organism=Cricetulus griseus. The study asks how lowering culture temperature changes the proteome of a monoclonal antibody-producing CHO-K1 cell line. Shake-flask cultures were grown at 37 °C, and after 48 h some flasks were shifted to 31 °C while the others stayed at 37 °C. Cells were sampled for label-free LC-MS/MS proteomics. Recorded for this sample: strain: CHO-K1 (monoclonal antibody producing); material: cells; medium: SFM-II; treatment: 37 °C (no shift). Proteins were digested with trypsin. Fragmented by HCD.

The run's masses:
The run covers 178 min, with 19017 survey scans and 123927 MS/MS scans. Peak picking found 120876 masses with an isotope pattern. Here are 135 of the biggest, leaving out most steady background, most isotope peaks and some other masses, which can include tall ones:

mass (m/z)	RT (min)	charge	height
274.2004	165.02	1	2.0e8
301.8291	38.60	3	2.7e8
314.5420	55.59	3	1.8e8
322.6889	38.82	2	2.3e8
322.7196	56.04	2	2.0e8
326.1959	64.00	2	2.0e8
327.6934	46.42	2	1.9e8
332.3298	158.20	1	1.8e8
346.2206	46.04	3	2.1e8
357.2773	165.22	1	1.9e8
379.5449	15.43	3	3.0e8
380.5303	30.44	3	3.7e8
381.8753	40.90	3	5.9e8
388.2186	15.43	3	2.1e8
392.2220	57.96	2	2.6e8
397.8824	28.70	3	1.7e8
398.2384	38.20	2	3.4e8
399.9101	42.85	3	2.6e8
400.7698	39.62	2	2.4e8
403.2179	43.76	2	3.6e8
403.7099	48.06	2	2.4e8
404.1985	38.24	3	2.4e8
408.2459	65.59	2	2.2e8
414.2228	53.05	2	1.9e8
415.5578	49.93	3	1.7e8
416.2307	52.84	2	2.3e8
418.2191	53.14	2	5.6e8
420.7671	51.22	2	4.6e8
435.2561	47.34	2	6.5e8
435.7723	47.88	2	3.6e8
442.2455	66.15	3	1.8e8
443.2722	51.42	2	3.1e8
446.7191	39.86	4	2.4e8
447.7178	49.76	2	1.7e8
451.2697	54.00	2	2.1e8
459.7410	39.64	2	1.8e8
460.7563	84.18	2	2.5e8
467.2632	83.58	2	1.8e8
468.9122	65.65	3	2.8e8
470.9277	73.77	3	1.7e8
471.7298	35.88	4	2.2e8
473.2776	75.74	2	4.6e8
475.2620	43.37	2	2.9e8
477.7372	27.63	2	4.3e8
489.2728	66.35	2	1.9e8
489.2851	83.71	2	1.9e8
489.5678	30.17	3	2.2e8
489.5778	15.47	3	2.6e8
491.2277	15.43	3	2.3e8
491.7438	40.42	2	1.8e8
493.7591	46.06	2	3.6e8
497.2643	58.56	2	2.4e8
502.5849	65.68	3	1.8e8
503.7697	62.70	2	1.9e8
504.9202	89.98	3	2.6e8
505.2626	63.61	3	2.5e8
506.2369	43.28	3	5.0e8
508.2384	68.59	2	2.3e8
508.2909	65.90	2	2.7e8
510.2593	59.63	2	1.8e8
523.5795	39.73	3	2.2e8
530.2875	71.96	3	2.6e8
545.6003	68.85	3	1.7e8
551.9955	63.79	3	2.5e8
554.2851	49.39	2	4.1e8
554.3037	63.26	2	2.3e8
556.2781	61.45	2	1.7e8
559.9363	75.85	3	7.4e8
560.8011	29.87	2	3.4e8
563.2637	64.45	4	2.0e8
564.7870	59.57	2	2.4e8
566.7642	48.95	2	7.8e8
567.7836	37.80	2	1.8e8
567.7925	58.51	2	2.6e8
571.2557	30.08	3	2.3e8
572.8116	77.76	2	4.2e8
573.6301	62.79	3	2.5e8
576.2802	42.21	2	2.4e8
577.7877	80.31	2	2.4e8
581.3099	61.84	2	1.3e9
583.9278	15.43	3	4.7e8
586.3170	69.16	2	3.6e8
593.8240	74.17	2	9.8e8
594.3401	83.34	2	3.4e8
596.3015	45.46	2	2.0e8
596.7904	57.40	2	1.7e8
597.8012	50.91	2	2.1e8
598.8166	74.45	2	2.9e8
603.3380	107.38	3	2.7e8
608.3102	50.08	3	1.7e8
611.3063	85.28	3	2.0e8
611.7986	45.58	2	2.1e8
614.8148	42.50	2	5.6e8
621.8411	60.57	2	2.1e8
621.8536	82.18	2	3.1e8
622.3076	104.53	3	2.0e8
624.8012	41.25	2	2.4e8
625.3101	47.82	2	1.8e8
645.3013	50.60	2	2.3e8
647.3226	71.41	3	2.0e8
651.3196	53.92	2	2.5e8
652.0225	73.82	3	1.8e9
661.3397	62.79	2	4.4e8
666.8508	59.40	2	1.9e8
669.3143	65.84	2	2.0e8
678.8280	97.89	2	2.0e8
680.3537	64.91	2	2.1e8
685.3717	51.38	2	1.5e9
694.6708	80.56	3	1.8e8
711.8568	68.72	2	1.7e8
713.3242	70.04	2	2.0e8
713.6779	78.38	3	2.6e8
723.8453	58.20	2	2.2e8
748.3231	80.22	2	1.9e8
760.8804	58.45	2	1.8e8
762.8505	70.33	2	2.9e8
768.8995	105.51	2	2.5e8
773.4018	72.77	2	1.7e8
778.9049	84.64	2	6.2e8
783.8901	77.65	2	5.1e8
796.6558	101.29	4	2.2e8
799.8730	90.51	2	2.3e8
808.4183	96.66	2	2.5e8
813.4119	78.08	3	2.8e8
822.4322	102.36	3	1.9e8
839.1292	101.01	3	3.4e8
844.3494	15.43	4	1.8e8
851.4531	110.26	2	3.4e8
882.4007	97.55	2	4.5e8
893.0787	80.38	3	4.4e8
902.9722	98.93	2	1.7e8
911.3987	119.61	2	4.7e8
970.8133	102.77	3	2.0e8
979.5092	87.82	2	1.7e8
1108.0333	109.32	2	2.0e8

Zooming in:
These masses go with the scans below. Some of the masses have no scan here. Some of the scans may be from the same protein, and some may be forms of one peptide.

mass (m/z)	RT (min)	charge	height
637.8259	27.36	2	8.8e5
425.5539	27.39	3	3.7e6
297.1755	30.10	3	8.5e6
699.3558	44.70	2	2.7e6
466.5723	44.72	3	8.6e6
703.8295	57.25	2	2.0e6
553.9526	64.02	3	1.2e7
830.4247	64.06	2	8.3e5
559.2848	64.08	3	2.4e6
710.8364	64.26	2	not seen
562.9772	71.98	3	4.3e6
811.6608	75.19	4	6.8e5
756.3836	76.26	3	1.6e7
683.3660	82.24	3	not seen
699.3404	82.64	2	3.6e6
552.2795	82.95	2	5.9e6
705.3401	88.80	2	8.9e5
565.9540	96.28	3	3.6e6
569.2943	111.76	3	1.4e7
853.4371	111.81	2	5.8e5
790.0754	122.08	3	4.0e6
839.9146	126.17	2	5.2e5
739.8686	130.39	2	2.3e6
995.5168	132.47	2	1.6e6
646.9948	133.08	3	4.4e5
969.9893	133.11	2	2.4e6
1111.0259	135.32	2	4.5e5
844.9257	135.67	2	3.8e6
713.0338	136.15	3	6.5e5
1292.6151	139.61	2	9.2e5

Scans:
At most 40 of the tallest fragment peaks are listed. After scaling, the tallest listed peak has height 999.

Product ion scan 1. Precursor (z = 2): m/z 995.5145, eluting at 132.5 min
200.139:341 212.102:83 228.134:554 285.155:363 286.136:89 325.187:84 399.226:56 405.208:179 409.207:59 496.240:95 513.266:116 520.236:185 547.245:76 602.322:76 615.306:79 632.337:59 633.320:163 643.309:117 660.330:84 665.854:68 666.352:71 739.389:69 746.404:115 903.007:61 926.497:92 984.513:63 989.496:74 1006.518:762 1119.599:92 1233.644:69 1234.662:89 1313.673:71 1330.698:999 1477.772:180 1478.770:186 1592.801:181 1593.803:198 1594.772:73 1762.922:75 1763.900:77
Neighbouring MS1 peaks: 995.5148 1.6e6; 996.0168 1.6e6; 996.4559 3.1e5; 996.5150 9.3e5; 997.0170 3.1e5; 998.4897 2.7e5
Leading candidate: NLGLDFPNLPYLLDGSNK 99%
Fragment matches:
200.139 → a2
212.102 → int. PN
228.134 → b2
285.155 → b3
325.187 → int. PNL
399.226 → int. LGLD
405.208 → y4
496.240 → b5-17
513.266 → b5
520.236 → y5
602.322 → int. PYLLD
615.306 → y6-18
632.337 → a6
633.320 → y6
643.309 → b6-17
660.330 → b6
665.854 → y12^2
666.352 → y12^2 13C
739.389 → y13^2
746.404 → y7
984.513 → b9
989.496 → y9-17
1006.518 → y9
1119.599 → y10
1233.644 → y11
1313.673 → y12-17
1330.698 → y12
1477.772 → y13
1478.770 → y13 13C
1592.801 → y14
1593.803 → y14 13C

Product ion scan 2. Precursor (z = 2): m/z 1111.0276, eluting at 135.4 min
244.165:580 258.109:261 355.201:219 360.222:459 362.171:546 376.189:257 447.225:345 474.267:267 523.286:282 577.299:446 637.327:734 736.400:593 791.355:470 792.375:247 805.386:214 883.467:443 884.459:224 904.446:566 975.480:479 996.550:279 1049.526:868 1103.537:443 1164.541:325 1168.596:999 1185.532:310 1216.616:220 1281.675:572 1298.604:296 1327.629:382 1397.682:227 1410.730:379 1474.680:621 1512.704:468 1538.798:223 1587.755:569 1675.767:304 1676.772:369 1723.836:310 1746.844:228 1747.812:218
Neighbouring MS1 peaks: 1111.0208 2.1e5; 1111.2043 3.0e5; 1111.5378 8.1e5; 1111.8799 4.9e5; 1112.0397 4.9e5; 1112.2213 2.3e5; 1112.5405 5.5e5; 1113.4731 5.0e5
Leading candidate: VDFLAYDVLDQYQMFEPK 90%
Fragment matches:
244.165 → y2
355.201 → y3-18
362.171 → b3
1185.532 → y9
1298.604 → y10
1397.682 → y11
1512.704 → y12
1675.767 → y13
1676.772 → y13 13C

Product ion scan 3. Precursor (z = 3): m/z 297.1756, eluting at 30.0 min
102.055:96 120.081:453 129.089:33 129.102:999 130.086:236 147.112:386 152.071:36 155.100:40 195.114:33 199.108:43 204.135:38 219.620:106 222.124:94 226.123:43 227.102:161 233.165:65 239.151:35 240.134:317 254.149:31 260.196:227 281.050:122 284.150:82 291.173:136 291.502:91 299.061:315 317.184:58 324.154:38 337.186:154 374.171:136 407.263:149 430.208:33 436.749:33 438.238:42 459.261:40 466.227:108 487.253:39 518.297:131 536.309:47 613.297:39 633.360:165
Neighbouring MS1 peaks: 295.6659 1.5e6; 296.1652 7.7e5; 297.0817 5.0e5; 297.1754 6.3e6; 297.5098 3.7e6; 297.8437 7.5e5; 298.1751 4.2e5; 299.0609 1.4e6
Leading candidate: QKPEFLK 99%
Fragment matches:
102.055 → imm. E
120.081 → b2-18^2
129.102 → y1-18
130.086 → y1-17
147.112 → y1
199.108 → int. PE-28
204.135 → y3^2
227.102 → int. PE
239.151 → b2-18
240.134 → b2-17
260.196 → y2
291.173 → parent-18^3
291.502 → parent-17^3
317.184 → y5^2
337.186 → b3-17
374.171 → int. PEF
407.263 → y3
466.227 → b4-17
487.253 → int. PEFL
518.297 → y4-18
536.309 → y4
613.297 → b5-17
633.360 → y5

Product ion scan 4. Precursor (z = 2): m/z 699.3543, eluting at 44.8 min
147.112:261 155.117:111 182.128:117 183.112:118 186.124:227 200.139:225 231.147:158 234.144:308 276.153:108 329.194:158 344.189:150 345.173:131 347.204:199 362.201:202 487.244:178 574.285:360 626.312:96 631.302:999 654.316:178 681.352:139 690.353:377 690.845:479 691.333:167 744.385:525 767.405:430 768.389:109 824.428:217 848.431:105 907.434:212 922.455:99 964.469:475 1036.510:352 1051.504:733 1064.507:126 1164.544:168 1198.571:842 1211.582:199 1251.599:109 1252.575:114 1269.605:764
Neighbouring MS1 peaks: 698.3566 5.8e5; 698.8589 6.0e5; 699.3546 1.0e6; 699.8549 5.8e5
Leading candidate: KAFSGYLGPDQSK 99%
Fragment matches:
147.112 → y1
182.128 → b2-18
183.112 → b2-17
200.139 → b2
234.144 → y2
329.194 → b3-18
344.189 → y3-18
345.173 → y3-17
347.204 → b3
362.201 → y3
574.285 → y5
631.302 → y6
654.316 → b6
690.353 → parent-18^2
690.845 → parent-17^2
744.385 → y7
767.405 → b7
824.428 → b8
964.469 → y9
1036.510 → b10
1051.504 → y10
1198.571 → y11
1251.599 → b12
1252.575 → y12-17
1269.605 → y12

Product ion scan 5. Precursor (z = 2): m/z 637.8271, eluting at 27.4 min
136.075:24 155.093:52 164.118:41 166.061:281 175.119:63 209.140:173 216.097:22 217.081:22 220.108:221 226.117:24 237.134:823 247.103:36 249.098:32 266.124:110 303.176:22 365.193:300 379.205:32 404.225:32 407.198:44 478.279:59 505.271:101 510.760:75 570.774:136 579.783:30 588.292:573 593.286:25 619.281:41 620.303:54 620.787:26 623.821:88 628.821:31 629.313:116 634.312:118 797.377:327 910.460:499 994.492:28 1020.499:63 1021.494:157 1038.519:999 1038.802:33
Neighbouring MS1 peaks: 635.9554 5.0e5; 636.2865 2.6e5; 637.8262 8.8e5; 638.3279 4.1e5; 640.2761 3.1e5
Leading candidate: VHQLYETTQR 99%
Fragment matches:
136.075 → imm. Y
175.119 → y1
209.140 → a2
237.134 → b2
266.124 → int. HQ
303.176 → y2
365.193 → b3
404.225 → y3
478.279 → b4
505.271 → y4
510.760 → y8-18^2
579.783 → y9-17^2
588.292 → y9^2
628.821 → parent-18^2
629.313 → parent-17^2
634.312 → y5
797.377 → y6
910.460 → y7
1020.499 → y8-18
1021.494 → y8-17
1038.519 → y8

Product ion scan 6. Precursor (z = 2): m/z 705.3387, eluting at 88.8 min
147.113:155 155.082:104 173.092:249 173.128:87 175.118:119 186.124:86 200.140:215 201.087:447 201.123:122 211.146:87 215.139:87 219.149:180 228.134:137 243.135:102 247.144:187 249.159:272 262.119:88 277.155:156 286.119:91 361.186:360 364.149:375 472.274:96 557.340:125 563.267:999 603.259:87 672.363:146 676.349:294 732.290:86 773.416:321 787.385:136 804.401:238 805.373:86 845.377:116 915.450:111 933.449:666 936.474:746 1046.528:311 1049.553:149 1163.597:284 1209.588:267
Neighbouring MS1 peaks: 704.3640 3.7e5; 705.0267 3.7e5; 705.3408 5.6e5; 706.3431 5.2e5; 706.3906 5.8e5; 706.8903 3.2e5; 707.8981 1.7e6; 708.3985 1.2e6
Leading candidate: AEYLEQLPGMMK 99%
Fragment matches:
147.113 → y1
155.082 → int. PG
173.092 → a2
201.087 → b2
211.146 → int. LP
215.139 → int. LE-28
243.135 → int. LE
249.159 → int. YL-28
277.155 → int. YL
286.119 → int. PGM
364.149 → b3
563.267 → y5
676.349 → y6
787.385 → y7-17
804.401 → y7
915.450 → y8-18
933.449 → y8
1046.528 → y9
1209.588 → y10

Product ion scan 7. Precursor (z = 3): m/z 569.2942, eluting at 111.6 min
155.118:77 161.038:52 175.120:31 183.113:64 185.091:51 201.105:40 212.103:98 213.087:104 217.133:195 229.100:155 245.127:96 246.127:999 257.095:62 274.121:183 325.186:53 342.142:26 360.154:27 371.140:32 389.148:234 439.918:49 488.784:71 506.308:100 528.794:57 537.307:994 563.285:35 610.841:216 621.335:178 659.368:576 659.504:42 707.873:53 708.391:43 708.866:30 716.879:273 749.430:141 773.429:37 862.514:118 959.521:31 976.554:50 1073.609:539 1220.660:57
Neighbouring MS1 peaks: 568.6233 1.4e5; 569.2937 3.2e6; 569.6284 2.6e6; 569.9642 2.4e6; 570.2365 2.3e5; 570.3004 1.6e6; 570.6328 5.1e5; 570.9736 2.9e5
Leading candidate: C(+57.02)LDPFPNLKDFLAR 99%
Fragment matches:
175.120 → y1
185.091 → int. DP-28
212.103 → int. PN
213.087 → int. DP
217.133 → int. PF-28
245.127 → int. PF
246.127 → a2
274.121 → b2
325.186 → int. PNL
360.154 → int. DPF
371.140 → b3-18
389.148 → b3
439.918 → y11^3
488.784 → y8^2
506.308 → y4
528.794 → y9-17^2
537.307 → y9^2
563.285 → parent-18^3
610.841 → y10^2
621.335 → y5
659.368 → y11^2
707.873 → y12-18^2
716.879 → y12^2
749.430 → y6
773.429 → y13^2
862.514 → y7
959.521 → y8-17
976.554 → y8
1073.609 → y9

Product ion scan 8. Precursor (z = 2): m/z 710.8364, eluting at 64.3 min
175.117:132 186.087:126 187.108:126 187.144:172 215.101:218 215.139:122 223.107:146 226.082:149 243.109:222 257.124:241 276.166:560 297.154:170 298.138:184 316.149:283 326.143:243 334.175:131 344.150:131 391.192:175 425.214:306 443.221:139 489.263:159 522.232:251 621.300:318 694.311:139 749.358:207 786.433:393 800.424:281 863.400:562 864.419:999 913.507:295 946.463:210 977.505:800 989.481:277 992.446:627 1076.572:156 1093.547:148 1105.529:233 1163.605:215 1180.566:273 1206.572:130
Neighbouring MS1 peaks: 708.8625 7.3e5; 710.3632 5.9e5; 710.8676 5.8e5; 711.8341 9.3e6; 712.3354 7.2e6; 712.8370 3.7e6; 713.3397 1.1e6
Leading candidate: VDTLENQVMDTR 99%
Fragment matches:
175.117 → y1
187.108 → a2
215.101 → b2
276.166 → y2
298.138 → b3-18
316.149 → b3
391.192 → y3
522.232 → y4
621.300 → y5
749.358 → y6
863.400 → y7
992.446 → y8
1105.529 → y9
1206.572 → y10
Likely co-fragmented peptide: AGQSVIGLQM(+15.99)GTNK (2+), giving b3 257.124, b5 443.221, y6 694.311, y8 864.419, y9 977.505, y10 1076.572, y11 1163.605

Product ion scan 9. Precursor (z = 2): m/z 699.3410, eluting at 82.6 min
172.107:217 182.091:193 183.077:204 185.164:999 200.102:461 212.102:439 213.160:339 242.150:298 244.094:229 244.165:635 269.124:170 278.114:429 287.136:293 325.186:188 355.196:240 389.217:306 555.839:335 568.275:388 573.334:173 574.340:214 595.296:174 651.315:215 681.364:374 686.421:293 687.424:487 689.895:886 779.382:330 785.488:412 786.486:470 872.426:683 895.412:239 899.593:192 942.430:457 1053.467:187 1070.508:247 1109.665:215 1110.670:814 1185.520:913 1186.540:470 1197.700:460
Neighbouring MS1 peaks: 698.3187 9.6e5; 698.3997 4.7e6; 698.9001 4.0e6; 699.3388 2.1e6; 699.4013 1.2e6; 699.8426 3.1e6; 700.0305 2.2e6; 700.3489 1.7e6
Leading candidate: VLDQYQMFEPK 99%
Fragment matches:
185.164 → a2
213.160 → b2
244.165 → y2
355.196 → y3-18
651.315 → y5
779.382 → y6
942.430 → y7
1053.467 → y8-17
1070.508 → y8
1185.520 → y9

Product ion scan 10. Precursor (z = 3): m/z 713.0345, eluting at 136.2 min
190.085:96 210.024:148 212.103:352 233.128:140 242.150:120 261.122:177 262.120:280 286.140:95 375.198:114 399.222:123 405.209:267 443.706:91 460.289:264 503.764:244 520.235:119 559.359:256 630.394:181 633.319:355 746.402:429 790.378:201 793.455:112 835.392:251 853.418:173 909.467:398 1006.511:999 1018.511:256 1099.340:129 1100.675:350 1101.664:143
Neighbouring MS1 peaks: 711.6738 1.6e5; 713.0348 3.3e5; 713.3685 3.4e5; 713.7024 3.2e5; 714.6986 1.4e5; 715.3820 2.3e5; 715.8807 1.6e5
Compared with scan 1, this peptide measures about 147.07 Da heavier. Shared peaks include scan 1's y4, y5, y6, y7 and y9. Shifted by that mass: that scan's b2 to 375.198 (b3 here).
Leading candidate: FNLGLDFPNLPYLLDGSNK 99%
Fragment matches:
212.103 → int. PN
233.128 → int. PY-28
261.122 → int. PY
262.120 → b2
286.140 → int. GLD
375.198 → b3
399.222 → int. LGLD
405.209 → y4
503.764 → y9^2
520.235 → y5
633.319 → y6
746.402 → y7
790.378 → b7-17
909.467 → y8
1006.511 → y9
1018.511 → b9

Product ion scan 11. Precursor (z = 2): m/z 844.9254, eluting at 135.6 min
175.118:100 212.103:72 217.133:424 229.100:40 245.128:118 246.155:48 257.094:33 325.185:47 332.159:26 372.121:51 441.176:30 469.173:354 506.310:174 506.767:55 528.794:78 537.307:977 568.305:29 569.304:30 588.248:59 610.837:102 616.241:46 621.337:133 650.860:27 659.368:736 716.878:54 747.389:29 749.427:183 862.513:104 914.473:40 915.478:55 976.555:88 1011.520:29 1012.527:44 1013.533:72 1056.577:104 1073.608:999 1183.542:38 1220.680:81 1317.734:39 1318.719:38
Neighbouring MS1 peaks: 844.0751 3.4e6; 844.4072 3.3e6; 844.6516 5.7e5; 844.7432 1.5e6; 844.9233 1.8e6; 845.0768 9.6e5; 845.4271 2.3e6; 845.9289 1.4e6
Relative to scan 7, this peptide measures about 17.02 Da lighter. The peaks in common include scan 7's y6, y7, y8, y9, y9^2, y10^2, y11^2 and y12^2. Moved by the same mass: scan 7's b2 to 257.094, b3 to 372.121.
Leading candidate: C(+39.99)LDPFPNLKDFLAR 75%; else another sequence or form 25%
Fragment matches:
175.118 → y1
212.103 → int. PN
217.133 → int. PF-28
229.100 → a2
245.128 → int. PF
246.155 → y2
257.094 → b2
325.185 → int. PNL
372.121 → b3
441.176 → a4
469.173 → b4
506.310 → y4
528.794 → y9-17^2
537.307 → y9^2
568.305 → int. PNLKD
569.304 → int. PFPNL
588.248 → a5
610.837 → y10^2
616.241 → b5
621.337 → y5
650.860 → y11-17^2
659.368 → y11^2
716.878 → y12^2
749.427 → y6
862.513 → y7
976.555 → y8
1056.577 → y9-17
1073.608 → y9
1183.542 → b10
1220.680 → y10
1317.734 → y11

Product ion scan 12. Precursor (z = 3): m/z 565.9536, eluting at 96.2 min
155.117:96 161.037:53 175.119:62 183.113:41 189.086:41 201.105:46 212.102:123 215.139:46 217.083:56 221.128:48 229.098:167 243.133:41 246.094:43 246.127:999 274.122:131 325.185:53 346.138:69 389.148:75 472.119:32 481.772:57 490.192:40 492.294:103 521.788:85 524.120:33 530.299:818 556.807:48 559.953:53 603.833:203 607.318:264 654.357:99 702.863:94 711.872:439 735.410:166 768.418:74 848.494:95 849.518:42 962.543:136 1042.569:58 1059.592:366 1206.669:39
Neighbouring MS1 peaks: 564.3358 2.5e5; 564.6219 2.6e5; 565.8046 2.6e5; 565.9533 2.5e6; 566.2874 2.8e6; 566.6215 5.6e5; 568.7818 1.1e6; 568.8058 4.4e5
Leading candidate: C(+57.02)LDTFPNLKDFVAR 99%
Fragment matches:
175.119 → y1
189.086 → int. DT-28
212.102 → int. PN
217.083 → int. DT
246.127 → a2
274.122 → b2
325.185 → int. PNL
389.148 → b3
481.772 → y8^2
490.192 → b4
492.294 → y4
521.788 → y9-17^2
530.299 → y9^2
559.953 → parent-18^3
603.833 → y10^2
607.318 → y5
654.357 → y11^2
702.863 → y12-18^2
711.872 → y12^2
735.410 → y6
768.418 → y13^2
848.494 → y7
962.543 → y8
1042.569 → y9-17
1059.592 → y9
1206.669 → y10

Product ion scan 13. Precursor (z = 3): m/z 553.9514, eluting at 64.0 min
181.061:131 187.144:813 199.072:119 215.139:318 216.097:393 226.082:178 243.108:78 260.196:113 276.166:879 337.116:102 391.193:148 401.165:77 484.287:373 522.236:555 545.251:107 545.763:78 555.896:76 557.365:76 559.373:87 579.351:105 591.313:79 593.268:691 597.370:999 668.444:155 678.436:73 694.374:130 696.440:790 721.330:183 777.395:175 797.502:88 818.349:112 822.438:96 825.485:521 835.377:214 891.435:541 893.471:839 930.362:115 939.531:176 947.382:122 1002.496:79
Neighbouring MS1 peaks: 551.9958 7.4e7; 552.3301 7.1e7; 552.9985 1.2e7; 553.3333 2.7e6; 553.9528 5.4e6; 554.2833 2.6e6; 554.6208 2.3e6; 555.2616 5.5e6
Leading candidate: IRVDIVENQAMDTR 99%
Fragment matches:
243.108 → int. NQ
276.166 → y2
391.193 → y3
484.287 → b4
522.236 → y4
579.351 → b5-18
593.268 → y5
597.370 → b5
668.444 → a6
678.436 → b6-18
696.440 → b6
721.330 → y6
818.349 → y7-17
825.485 → b7
835.377 → y7
939.531 → b8
947.382 → y8-17

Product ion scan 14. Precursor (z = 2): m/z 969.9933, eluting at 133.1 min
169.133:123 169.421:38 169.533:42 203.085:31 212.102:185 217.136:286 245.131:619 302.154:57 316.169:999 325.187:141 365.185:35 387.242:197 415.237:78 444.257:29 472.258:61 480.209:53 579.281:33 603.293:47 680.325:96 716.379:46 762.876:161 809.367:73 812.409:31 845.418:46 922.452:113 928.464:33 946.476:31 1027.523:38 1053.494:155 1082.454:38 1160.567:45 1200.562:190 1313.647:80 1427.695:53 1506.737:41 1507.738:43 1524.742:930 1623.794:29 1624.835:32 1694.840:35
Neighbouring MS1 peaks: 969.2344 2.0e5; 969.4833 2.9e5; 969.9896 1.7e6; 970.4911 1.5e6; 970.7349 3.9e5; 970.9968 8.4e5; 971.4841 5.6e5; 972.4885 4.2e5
Leading candidate: LMAVPNLFMLETVDSMK 90%
Fragment matches:
203.085 → int. MA
212.102 → int. PN
217.136 → a2
245.131 → b2
302.154 → int. MAV
316.169 → b3
325.187 → int. PNL
365.185 → y3
387.242 → a4
415.237 → b4
472.258 → int. PNLF
480.209 → y4
579.281 → y5
603.293 → int. PNLFM
680.325 → y6
716.379 → int. PNLFML
762.876 → y13^2
809.367 → y7
812.409 → y14^2
922.452 → y8
1053.494 → y9
1200.562 → y10
1313.647 → y11
1427.695 → y12
1506.737 → y13-18
1507.738 → y13-18 13C
1524.742 → y13
1694.840 → y15

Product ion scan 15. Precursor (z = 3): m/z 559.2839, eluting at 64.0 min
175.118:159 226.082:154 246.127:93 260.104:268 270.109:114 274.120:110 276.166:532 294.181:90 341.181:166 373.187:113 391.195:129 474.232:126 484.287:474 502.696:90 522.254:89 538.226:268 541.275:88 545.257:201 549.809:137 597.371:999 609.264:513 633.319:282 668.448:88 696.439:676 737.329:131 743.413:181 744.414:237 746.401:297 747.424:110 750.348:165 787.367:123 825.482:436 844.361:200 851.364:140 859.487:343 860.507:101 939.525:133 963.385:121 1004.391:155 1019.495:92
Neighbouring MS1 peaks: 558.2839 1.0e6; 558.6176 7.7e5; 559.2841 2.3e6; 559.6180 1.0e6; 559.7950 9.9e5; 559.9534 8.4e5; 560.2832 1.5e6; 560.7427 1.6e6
Relative to scan 13, this peptide measures about 16.00 Da heavier. Recurring here: scan 13's b4, b5, b6, b7, b8, y2 and y3. Shifted by that mass: scan 13's y4 to 538.226, y5 to 609.264, y6 to 737.329, y7 to 851.364.
Leading candidate: IRVDIVENQAM(+15.99)DTR 99%
Fragment matches:
175.118 → y1
276.166 → y2
391.195 → y3
474.232 → y4-64
484.287 → b4
538.226 → y4
597.371 → b5
609.264 → y5
668.448 → a6
696.439 → b6
737.329 → y6
787.367 → y7-64
825.482 → b7
851.364 → y7
939.525 → b8
963.385 → y8-17

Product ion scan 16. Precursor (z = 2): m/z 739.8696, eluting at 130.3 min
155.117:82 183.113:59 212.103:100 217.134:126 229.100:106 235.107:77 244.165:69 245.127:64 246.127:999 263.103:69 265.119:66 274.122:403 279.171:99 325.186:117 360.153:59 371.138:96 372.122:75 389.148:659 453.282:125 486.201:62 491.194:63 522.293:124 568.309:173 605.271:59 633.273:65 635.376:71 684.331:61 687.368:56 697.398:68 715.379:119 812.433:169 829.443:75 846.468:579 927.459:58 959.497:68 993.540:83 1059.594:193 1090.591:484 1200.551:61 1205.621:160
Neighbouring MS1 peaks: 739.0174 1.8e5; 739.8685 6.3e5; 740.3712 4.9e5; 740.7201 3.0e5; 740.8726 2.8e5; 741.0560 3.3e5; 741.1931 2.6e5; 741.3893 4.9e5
Against scan 7, this peptide measures about 227.14 Da lighter. Shared peaks include scan 7's b2 and b3. Moved by the same mass: that scan's y4 to 279.171 (y2 here), y6 to 522.293 (y4 here), y7 to 635.376 (y5 here), y9 to 846.468 (y7 here).
Leading candidate: C(+57.02)LDPFPNLKDFL 99%
Fragment matches:
212.103 → int. PN
217.134 → int. PF-28
235.107 → int. DF-28
245.127 → int. PF
246.127 → a2
263.103 → int. DF
274.122 → b2
279.171 → y2
325.186 → int. PNL
360.153 → int. DPF
371.138 → b3-18
389.148 → b3
453.282 → int. PNLK
486.201 → b4
522.293 → y4
568.309 → int. PNLKD
605.271 → a5
633.273 → b5
635.376 → y5
697.398 → int. PFPNLK
715.379 → int. PNLKDF
829.443 → y7-17
846.468 → y7
993.540 → y8
1090.591 → y9
1205.621 → y10

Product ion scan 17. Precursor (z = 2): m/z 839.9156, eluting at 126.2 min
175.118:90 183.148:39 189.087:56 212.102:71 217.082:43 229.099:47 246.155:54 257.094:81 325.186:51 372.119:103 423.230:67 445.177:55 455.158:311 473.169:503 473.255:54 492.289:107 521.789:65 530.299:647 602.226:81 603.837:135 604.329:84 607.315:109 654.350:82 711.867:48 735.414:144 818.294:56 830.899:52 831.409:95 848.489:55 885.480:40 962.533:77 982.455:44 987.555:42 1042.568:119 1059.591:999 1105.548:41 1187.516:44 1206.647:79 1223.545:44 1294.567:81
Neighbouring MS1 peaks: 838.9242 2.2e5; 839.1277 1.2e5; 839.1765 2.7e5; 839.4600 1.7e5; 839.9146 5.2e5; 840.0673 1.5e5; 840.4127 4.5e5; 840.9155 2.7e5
Relative to scan 12, this peptide measures about 17.02 Da lighter. Recurring here: that scan's y7, y8, y9, y9^2, y10, y10^2, y11^2 and y12^2. Shifted by that mass: scan 12's b2 to 257.094, b3 to 372.119, b4 to 473.169.
Leading candidate: C(+39.99)LDTFPNLKDFVAR 75%; else another sequence or form 25%
Fragment matches:
175.118 → y1
189.087 → int. DT-28
212.102 → int. PN
217.082 → int. DT
229.099 → a2
246.155 → y2
257.094 → b2
325.186 → int. PNL
372.119 → b3
455.158 → b4-18
473.169 → b4
473.255 → y8-17^2
492.289 → y4
521.789 → y9-17^2
530.299 → y9^2
602.226 → b5-18
603.837 → y10^2
607.315 → y5
654.350 → y11^2
711.867 → y12^2
735.414 → y6
830.899 → parent-18^2
831.409 → parent-17^2
848.489 → y7
962.533 → y8
1042.568 → y9-17
1059.591 → y9
1187.516 → b10
1206.647 → y10

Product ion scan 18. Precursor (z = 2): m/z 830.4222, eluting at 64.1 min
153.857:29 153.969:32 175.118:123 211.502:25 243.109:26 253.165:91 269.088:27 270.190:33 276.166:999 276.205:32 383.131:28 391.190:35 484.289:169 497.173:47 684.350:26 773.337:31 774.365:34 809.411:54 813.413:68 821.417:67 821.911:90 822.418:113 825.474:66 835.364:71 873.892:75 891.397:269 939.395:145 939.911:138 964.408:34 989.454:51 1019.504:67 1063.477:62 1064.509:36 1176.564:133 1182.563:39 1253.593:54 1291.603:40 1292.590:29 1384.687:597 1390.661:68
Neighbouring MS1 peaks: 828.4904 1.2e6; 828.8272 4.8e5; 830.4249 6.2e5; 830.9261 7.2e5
Same neutral mass as scan 13, in a different charge state and at about the same time. Shared peaks include that scan's b4, b7, y2, y3 and y7.
Leading candidate: IRVDIVENQAMDTR 99%
Fragment matches:
175.118 → y1
243.109 → int. NQ
253.165 → b2-17
270.190 → b2
276.166 → y2
391.190 → y3
484.289 → b4
821.417 → parent-18^2
821.911 → parent-17^2
822.418 → parent-17^2 13C
825.474 → b7
835.364 → y7
964.408 → y8
1063.477 → y9
1176.564 → y10
1291.603 → y11
1384.687 → b12
1390.661 → y12

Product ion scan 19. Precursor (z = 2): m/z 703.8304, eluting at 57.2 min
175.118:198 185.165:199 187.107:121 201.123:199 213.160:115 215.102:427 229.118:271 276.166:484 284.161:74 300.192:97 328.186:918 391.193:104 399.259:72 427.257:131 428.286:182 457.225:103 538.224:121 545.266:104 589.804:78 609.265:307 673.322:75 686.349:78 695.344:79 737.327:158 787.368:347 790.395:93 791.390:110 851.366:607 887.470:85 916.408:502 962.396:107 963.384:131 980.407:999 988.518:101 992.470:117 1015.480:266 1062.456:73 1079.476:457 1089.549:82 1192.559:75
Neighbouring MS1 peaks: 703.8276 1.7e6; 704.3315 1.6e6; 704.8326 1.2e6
Relative to scan 15, the neutral mass is about 269.18 Da lighter. The peaks in common include that scan's y1, y2, y3, y4, y5, y6 and y7. Shifted by that mass: scan 15's b4 to 215.102 (b2 here), b5 to 328.186 (b3 here), b6 to 427.257 (b4 here).
Leading candidate: VDIVENQAM(+15.99)DTR 99%
Fragment matches:
175.118 → y1
185.165 → int. IV-28
187.107 → a2
201.123 → int. DI-28
213.160 → int. IV
215.102 → b2
229.118 → int. DI
276.166 → y2
300.192 → a3
328.186 → b3
391.193 → y3
399.259 → a4
427.257 → b4
457.225 → int. DIVE
538.224 → y4
545.266 → y5-64
609.265 → y5
673.322 → y6-64
737.327 → y6
787.368 → y7-64
851.366 → y7
916.408 → y8-64
962.396 → y8-18
963.384 → y8-17
980.407 → y8
1015.480 → y9-64
1062.456 → y9-17
1079.476 → y9
1192.559 → y10

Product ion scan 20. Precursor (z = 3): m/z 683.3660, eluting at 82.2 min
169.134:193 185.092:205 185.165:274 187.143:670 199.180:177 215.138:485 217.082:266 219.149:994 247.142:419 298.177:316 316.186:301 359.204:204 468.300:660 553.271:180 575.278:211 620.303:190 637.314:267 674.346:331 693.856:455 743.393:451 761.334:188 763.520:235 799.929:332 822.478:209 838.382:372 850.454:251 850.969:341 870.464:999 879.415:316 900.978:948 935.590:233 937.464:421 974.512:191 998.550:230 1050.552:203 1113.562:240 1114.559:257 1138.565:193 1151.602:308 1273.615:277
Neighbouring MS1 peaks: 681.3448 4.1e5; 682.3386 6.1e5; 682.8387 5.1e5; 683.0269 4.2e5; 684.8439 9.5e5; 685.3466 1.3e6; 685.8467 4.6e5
Leading candidate: VFTTLVLC(+57.02)DKPVVSESPR picked at isotope +1 99%
Fragment matches:
185.092 → int. SP
187.143 → int. TL-28
215.138 → int. TL
217.082 → int. SE
219.149 → a2
247.142 → b2
298.177 → int. TTL-18
316.186 → int. TTL
359.204 → y3
575.278 → y5
637.314 → y11^2
674.346 → y6
693.856 → y12^2
743.393 → y13^2
799.929 → y14^2
850.454 → y15^2
870.464 → y8
900.978 → y16^2
974.512 → y17^2
998.550 → y9
1273.615 → y11

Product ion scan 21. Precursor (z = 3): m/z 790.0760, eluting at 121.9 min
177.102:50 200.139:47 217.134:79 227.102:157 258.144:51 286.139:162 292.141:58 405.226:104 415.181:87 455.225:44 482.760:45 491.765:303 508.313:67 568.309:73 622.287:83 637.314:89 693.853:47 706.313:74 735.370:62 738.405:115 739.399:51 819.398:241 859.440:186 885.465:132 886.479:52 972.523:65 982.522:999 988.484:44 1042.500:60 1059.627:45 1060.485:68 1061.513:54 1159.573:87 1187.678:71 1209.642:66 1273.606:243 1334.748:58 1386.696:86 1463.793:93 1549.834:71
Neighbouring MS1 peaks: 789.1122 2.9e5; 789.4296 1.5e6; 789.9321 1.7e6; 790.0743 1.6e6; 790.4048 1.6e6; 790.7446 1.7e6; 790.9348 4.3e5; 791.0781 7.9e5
Leading candidate: DGIEPGHIPGSVNIPFTEFLTK 99%
Fragment matches:
227.102 → int. EP
258.144 → a3
286.139 → b3
292.141 → int. PGH
405.226 → int. PGHI
415.181 → b4
455.225 → int. PGSVN
482.760 → y8-18^2
491.765 → y8^2
508.313 → y4
568.309 → int. PGSVNI
622.287 → int. PFTEF
637.314 → b13^2
693.853 → b14^2
706.313 → b7
735.370 → int. PFTEFL
738.405 → y6
819.398 → b8
885.465 → y7
982.522 → y8
1042.500 → b11-18
1159.573 → b12
1209.642 → y10
1273.606 → b13
1386.696 → b14
1549.834 → y14

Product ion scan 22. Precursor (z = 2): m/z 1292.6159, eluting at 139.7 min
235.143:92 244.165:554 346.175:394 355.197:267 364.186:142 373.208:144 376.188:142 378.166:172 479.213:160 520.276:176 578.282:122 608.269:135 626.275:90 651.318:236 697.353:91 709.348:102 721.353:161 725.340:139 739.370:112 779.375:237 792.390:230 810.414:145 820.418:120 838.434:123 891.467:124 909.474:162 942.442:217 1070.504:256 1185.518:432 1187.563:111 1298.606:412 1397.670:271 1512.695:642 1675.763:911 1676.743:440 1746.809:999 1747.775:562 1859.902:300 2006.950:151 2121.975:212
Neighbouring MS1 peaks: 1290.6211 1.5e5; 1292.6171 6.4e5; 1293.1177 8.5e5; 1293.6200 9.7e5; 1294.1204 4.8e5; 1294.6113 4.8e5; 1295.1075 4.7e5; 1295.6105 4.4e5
Against scan 2, the neutral mass is about 363.18 Da heavier. Recurring here: scan 2's y2, y9, y10, y11, y12 and y13. Shifted by that mass: scan 2's b3 to 725.340 (b6 here).
Leading candidate: VTYVDFLAYDVLDQYQMFEPK 99%
Fragment matches:
244.165 → y2
346.175 → b3-18
355.197 → y3-18
364.186 → b3
373.208 → y3
376.188 → int. DFL
378.166 → int. YVD
479.213 → int. TYVD
520.276 → y4
578.282 → b5
651.318 → y5
697.353 → a6
725.340 → b6
779.375 → y6
820.418 → b7-18
838.434 → b7
891.467 → b8-18
909.474 → b8
942.442 → y7
1070.504 → y8
1185.518 → y9
1187.563 → b10
1298.606 → y10
1397.670 → y11
1512.695 → y12
1675.763 → y13
1746.809 → y14
1859.902 → y15
2006.950 → y16
2121.975 → y17

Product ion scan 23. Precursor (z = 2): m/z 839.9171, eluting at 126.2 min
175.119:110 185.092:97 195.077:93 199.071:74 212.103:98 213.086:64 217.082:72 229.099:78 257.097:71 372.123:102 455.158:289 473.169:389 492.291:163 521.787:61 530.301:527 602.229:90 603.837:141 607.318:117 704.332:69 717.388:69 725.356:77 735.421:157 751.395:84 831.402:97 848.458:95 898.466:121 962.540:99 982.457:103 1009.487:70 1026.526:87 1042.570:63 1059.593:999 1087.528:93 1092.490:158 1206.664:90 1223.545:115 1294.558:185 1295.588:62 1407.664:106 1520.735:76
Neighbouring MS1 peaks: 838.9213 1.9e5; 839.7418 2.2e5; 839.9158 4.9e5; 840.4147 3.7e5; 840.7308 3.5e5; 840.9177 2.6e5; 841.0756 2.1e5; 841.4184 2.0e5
Compared with scan 12, the neutral mass is about 17.02 Da lighter. The peaks in common include that scan's y4, y5, y6, y8, y9, y9^2, y10 and y10^2. Moved by the same mass: that scan's b2 to 257.097, b3 to 372.123, b4 to 473.169.
Leading candidate: C(+39.99)LDTFPNLKDFVAR 75%; else another sequence or form 25%
Fragment matches:
175.119 → y1
199.071 → int. DT-18
212.103 → int. PN
217.082 → int. DT
229.099 → a2
257.097 → b2
372.123 → b3
455.158 → b4-18
473.169 → b4
492.291 → y4
521.787 → y9-17^2
530.301 → y9^2
602.229 → b5-18
603.837 → y10^2
607.318 → y5
735.421 → y6
831.402 → parent-17^2
962.540 → y8
1042.570 → y9-17
1059.593 → y9
1206.664 → y10

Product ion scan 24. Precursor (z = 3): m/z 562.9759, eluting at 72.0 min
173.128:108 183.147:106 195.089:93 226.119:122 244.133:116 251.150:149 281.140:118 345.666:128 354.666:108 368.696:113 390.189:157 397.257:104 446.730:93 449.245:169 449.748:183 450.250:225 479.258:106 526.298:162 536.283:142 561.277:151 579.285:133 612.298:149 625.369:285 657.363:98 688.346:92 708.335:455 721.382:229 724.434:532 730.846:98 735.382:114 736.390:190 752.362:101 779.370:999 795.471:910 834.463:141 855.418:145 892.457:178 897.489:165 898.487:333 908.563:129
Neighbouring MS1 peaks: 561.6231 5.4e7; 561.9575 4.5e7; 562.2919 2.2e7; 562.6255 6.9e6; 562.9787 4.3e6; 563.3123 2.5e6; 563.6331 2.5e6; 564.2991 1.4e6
Leading candidate: HGLPSSEAIAVVEHIK 99%
Fragment matches:
195.089 → b2
251.150 → int. HI
281.140 → b6-18^2
345.666 → b7-18^2
354.666 → b7^2
390.189 → b8^2
397.257 → y3
446.730 → b9^2
526.298 → y4
561.277 → b6-18
579.285 → b6
625.369 → y5
708.335 → b7
724.434 → y6
779.370 → b8
795.471 → y7
892.457 → b9
908.563 → y8

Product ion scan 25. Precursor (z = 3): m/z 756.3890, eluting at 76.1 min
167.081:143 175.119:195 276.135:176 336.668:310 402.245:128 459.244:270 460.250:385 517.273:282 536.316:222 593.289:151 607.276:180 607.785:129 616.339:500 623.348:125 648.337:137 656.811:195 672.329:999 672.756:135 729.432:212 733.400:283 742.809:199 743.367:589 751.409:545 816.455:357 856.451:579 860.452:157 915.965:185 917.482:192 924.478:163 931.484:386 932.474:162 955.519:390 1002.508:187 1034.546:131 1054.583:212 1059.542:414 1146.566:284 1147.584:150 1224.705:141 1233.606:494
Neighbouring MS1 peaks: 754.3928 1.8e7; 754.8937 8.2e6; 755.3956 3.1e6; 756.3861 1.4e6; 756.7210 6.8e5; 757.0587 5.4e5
Leading candidate: SGFQQAASEHGLVVIAPDTSPR 90%
Fragment matches:
175.119 → y1
276.135 → int. FQ
336.668 → y6^2
460.250 → y4
607.276 → b12^2
656.811 → b13^2
672.329 → y6
743.367 → y7
856.451 → y8
860.452 → y17^2
915.965 → y18-17^2
924.478 → y18^2
955.519 → y9
1054.583 → y10
Likely co-fragmented peptide: TLHALSQPSVSSGADSLVDQVR (3+), giving y3 402.245, y4 517.273, b5 536.316, y5 616.339, b6 623.348, b7 751.409, y7 816.455, y8 931.484, y10 1059.542, y11 1146.566, y12 1233.606

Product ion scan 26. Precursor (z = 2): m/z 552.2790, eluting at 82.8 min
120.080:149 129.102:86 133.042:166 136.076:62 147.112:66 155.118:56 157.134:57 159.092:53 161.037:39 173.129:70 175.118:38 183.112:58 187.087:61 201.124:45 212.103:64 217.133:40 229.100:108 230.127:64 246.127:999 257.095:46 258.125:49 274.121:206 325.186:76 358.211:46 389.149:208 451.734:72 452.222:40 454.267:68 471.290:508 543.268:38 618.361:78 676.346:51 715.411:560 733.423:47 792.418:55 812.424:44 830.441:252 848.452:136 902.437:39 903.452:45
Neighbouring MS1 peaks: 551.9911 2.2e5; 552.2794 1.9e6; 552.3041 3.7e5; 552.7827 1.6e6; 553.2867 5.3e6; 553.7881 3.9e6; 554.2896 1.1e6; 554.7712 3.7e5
Against scan 16, this peptide measures about 375.18 Da lighter. Recurring here: that scan's b2 and b3. Moved by the same mass: scan 16's y4 to 147.112 (y1 here), y7 to 471.290 (y4 here), y8 to 618.361 (y5 here), y9 to 715.411 (y6 here), y10 to 830.441 (y7 here).
Leading candidate: C(+57.02)LDPFPNLK 99%
Fragment matches:
120.080 → imm. F
129.102 → y1-18
133.042 → a1
147.112 → y1
212.103 → int. PN
246.127 → a2
274.121 → b2
325.186 → int. PNL
358.211 → y6^2
389.149 → b3
454.267 → y4-17
471.290 → y4
543.268 → parent-18^2
618.361 → y5
715.411 → y6
812.424 → y7-18
830.441 → y7

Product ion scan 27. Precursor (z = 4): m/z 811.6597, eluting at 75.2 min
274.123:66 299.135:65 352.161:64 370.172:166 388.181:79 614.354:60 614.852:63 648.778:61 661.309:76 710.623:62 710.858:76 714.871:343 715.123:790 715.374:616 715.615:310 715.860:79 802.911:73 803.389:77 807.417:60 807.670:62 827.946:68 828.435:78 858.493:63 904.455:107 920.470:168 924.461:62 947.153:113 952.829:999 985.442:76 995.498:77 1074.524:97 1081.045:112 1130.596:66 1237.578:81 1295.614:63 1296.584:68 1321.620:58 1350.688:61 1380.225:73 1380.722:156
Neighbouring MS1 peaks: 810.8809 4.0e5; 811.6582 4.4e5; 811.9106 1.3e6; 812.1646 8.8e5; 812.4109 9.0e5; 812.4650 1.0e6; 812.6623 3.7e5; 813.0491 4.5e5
Leading candidate: ATGGTPPDSSLVTYELHSRPEQDKFLQAAK 60%; else another sequence or form 40%
Fragment matches:
370.172 → b5-18
388.181 → b5
807.417 → parent-17^4
807.670 → parent-17^4 13C
827.946 → y14^2
920.470 → y24^3
952.829 → y25^3
1081.045 → y18^2
1130.596 → y19^2
1380.225 → y24^2
1380.722 → y24^2 13C

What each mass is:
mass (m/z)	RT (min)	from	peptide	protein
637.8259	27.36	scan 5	VHQLYETTQR	Dctn2
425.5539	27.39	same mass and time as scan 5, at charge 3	VHQLYETTQR	Dctn2
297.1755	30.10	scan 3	QKPEFLK	Glutathione S-transferase Mu 4 (A0A061IJC4)
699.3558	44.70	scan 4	KAFSGYLGPDQSK	S-formylglutathione hydrolase (A0A8C2MAB2)
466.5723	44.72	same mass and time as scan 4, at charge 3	KAFSGYLGPDQSK	S-formylglutathione hydrolase (A0A8C2MAB2)
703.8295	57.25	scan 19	VDIVENQAM(+15.99)DTR	Glutathione S-transferase Mu 4 (A0A061IJC4)
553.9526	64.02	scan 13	IRVDIVENQAMDTR	Glutathione S-transferase Mu 4 (A0A061IJC4)
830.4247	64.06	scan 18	IRVDIVENQAMDTR	Glutathione S-transferase Mu 4 (A0A061IJC4)
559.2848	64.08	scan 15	IRVDIVENQAM(+15.99)DTR	Glutathione S-transferase Mu 4 (A0A061IJC4)
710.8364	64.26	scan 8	VDTLENQVMDTR	Glutathione S-transferase Mu 4 (A0A061IJC4)
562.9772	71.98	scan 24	HGLPSSEAIAVVEHIK	PROSC
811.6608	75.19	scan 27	ATGGTPPDSSLVTYELHSRPEQDKFLQAAK (uncertain)	Dctn2, if the peptide is right
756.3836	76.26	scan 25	SGFQQAASEHGLVVIAPDTSPR	S-formylglutathione hydrolase (A0A8C2MAB2)
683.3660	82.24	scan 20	VFTTLVLC(+57.02)DKPVVSESPR picked at isotope +1	Superkiller complex protein 2 (G3HZD7)
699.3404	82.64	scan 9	VLDQYQMFEPK	Glutathione S-transferase Mu 4 (A0A061IJC4)
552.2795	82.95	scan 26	C(+57.02)LDPFPNLK	Glutathione S-transferase Mu 4 (A0A061IJC4)
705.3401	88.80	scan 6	AEYLEQLPGMMK	Glutathione S-transferase Mu 4 (A0A061IJC4)
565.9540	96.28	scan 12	C(+57.02)LDTFPNLKDFVAR	Glutathione S-transferase Mu 4 (A0A061IJC4)
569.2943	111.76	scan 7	C(+57.02)LDPFPNLKDFLAR	Glutathione S-transferase Mu 4 (A0A061IJC4)
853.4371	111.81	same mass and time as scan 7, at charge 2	C(+57.02)LDPFPNLKDFLAR	Glutathione S-transferase Mu 4 (A0A061IJC4)
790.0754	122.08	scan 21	DGIEPGHIPGSVNIPFTEFLTK	Mpst
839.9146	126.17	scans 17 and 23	C(+39.99)LDTFPNLKDFVAR (uncertain)	Glutathione S-transferase Mu 4 (A0A061IJC4), if the peptide is right
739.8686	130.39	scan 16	C(+57.02)LDPFPNLKDFL	Glutathione S-transferase Mu 4 (A0A061IJC4)
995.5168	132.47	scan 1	NLGLDFPNLPYLLDGSNK	Glutathione S-transferase Mu 4 (A0A061IJC4)
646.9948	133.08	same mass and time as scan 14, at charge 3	LMAVPNLFMLETVDSMK	PROSC
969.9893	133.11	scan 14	LMAVPNLFMLETVDSMK	PROSC
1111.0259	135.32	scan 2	VDFLAYDVLDQYQMFEPK	Glutathione S-transferase Mu 4 (A0A061IJC4)
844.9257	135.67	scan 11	C(+39.99)LDPFPNLKDFLAR (uncertain)	Glutathione S-transferase Mu 4 (A0A061IJC4), if the peptide is right
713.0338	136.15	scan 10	FNLGLDFPNLPYLLDGSNK	Glutathione S-transferase Mu 4 (A0A061IJC4)
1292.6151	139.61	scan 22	VTYVDFLAYDVLDQYQMFEPK	Glutathione S-transferase Mu 4 (A0A061IJC4)

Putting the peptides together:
- Scans 1, 2, 3, 6, 7, 8, 9, 10, 12, 13, 15, 16, 18, 19, 22 and 26: 14 peptides of Glutathione S-transferase Mu 4 (H671_1g2857, A0A061IJC4). These scans cover residues 51-69, 125-136, 174-187, 353-366, 381-387, 411-445 and 643-654 of its 764 residues. Scans 11, 17 and 23 may belong here too.
- Scans 4 and 25: 2 peptides of S-formylglutathione hydrolase (A0A8C2MAB2). These scans cover residues 75-96 and 196-208 of its 292 residues.
- Scans 14 and 24: 2 peptides of Pyridoxal phosphate homeostasis protein (PROSC, A0A8C2MKE9). These scans cover residues 136-152 and 185-200 of its 306 residues.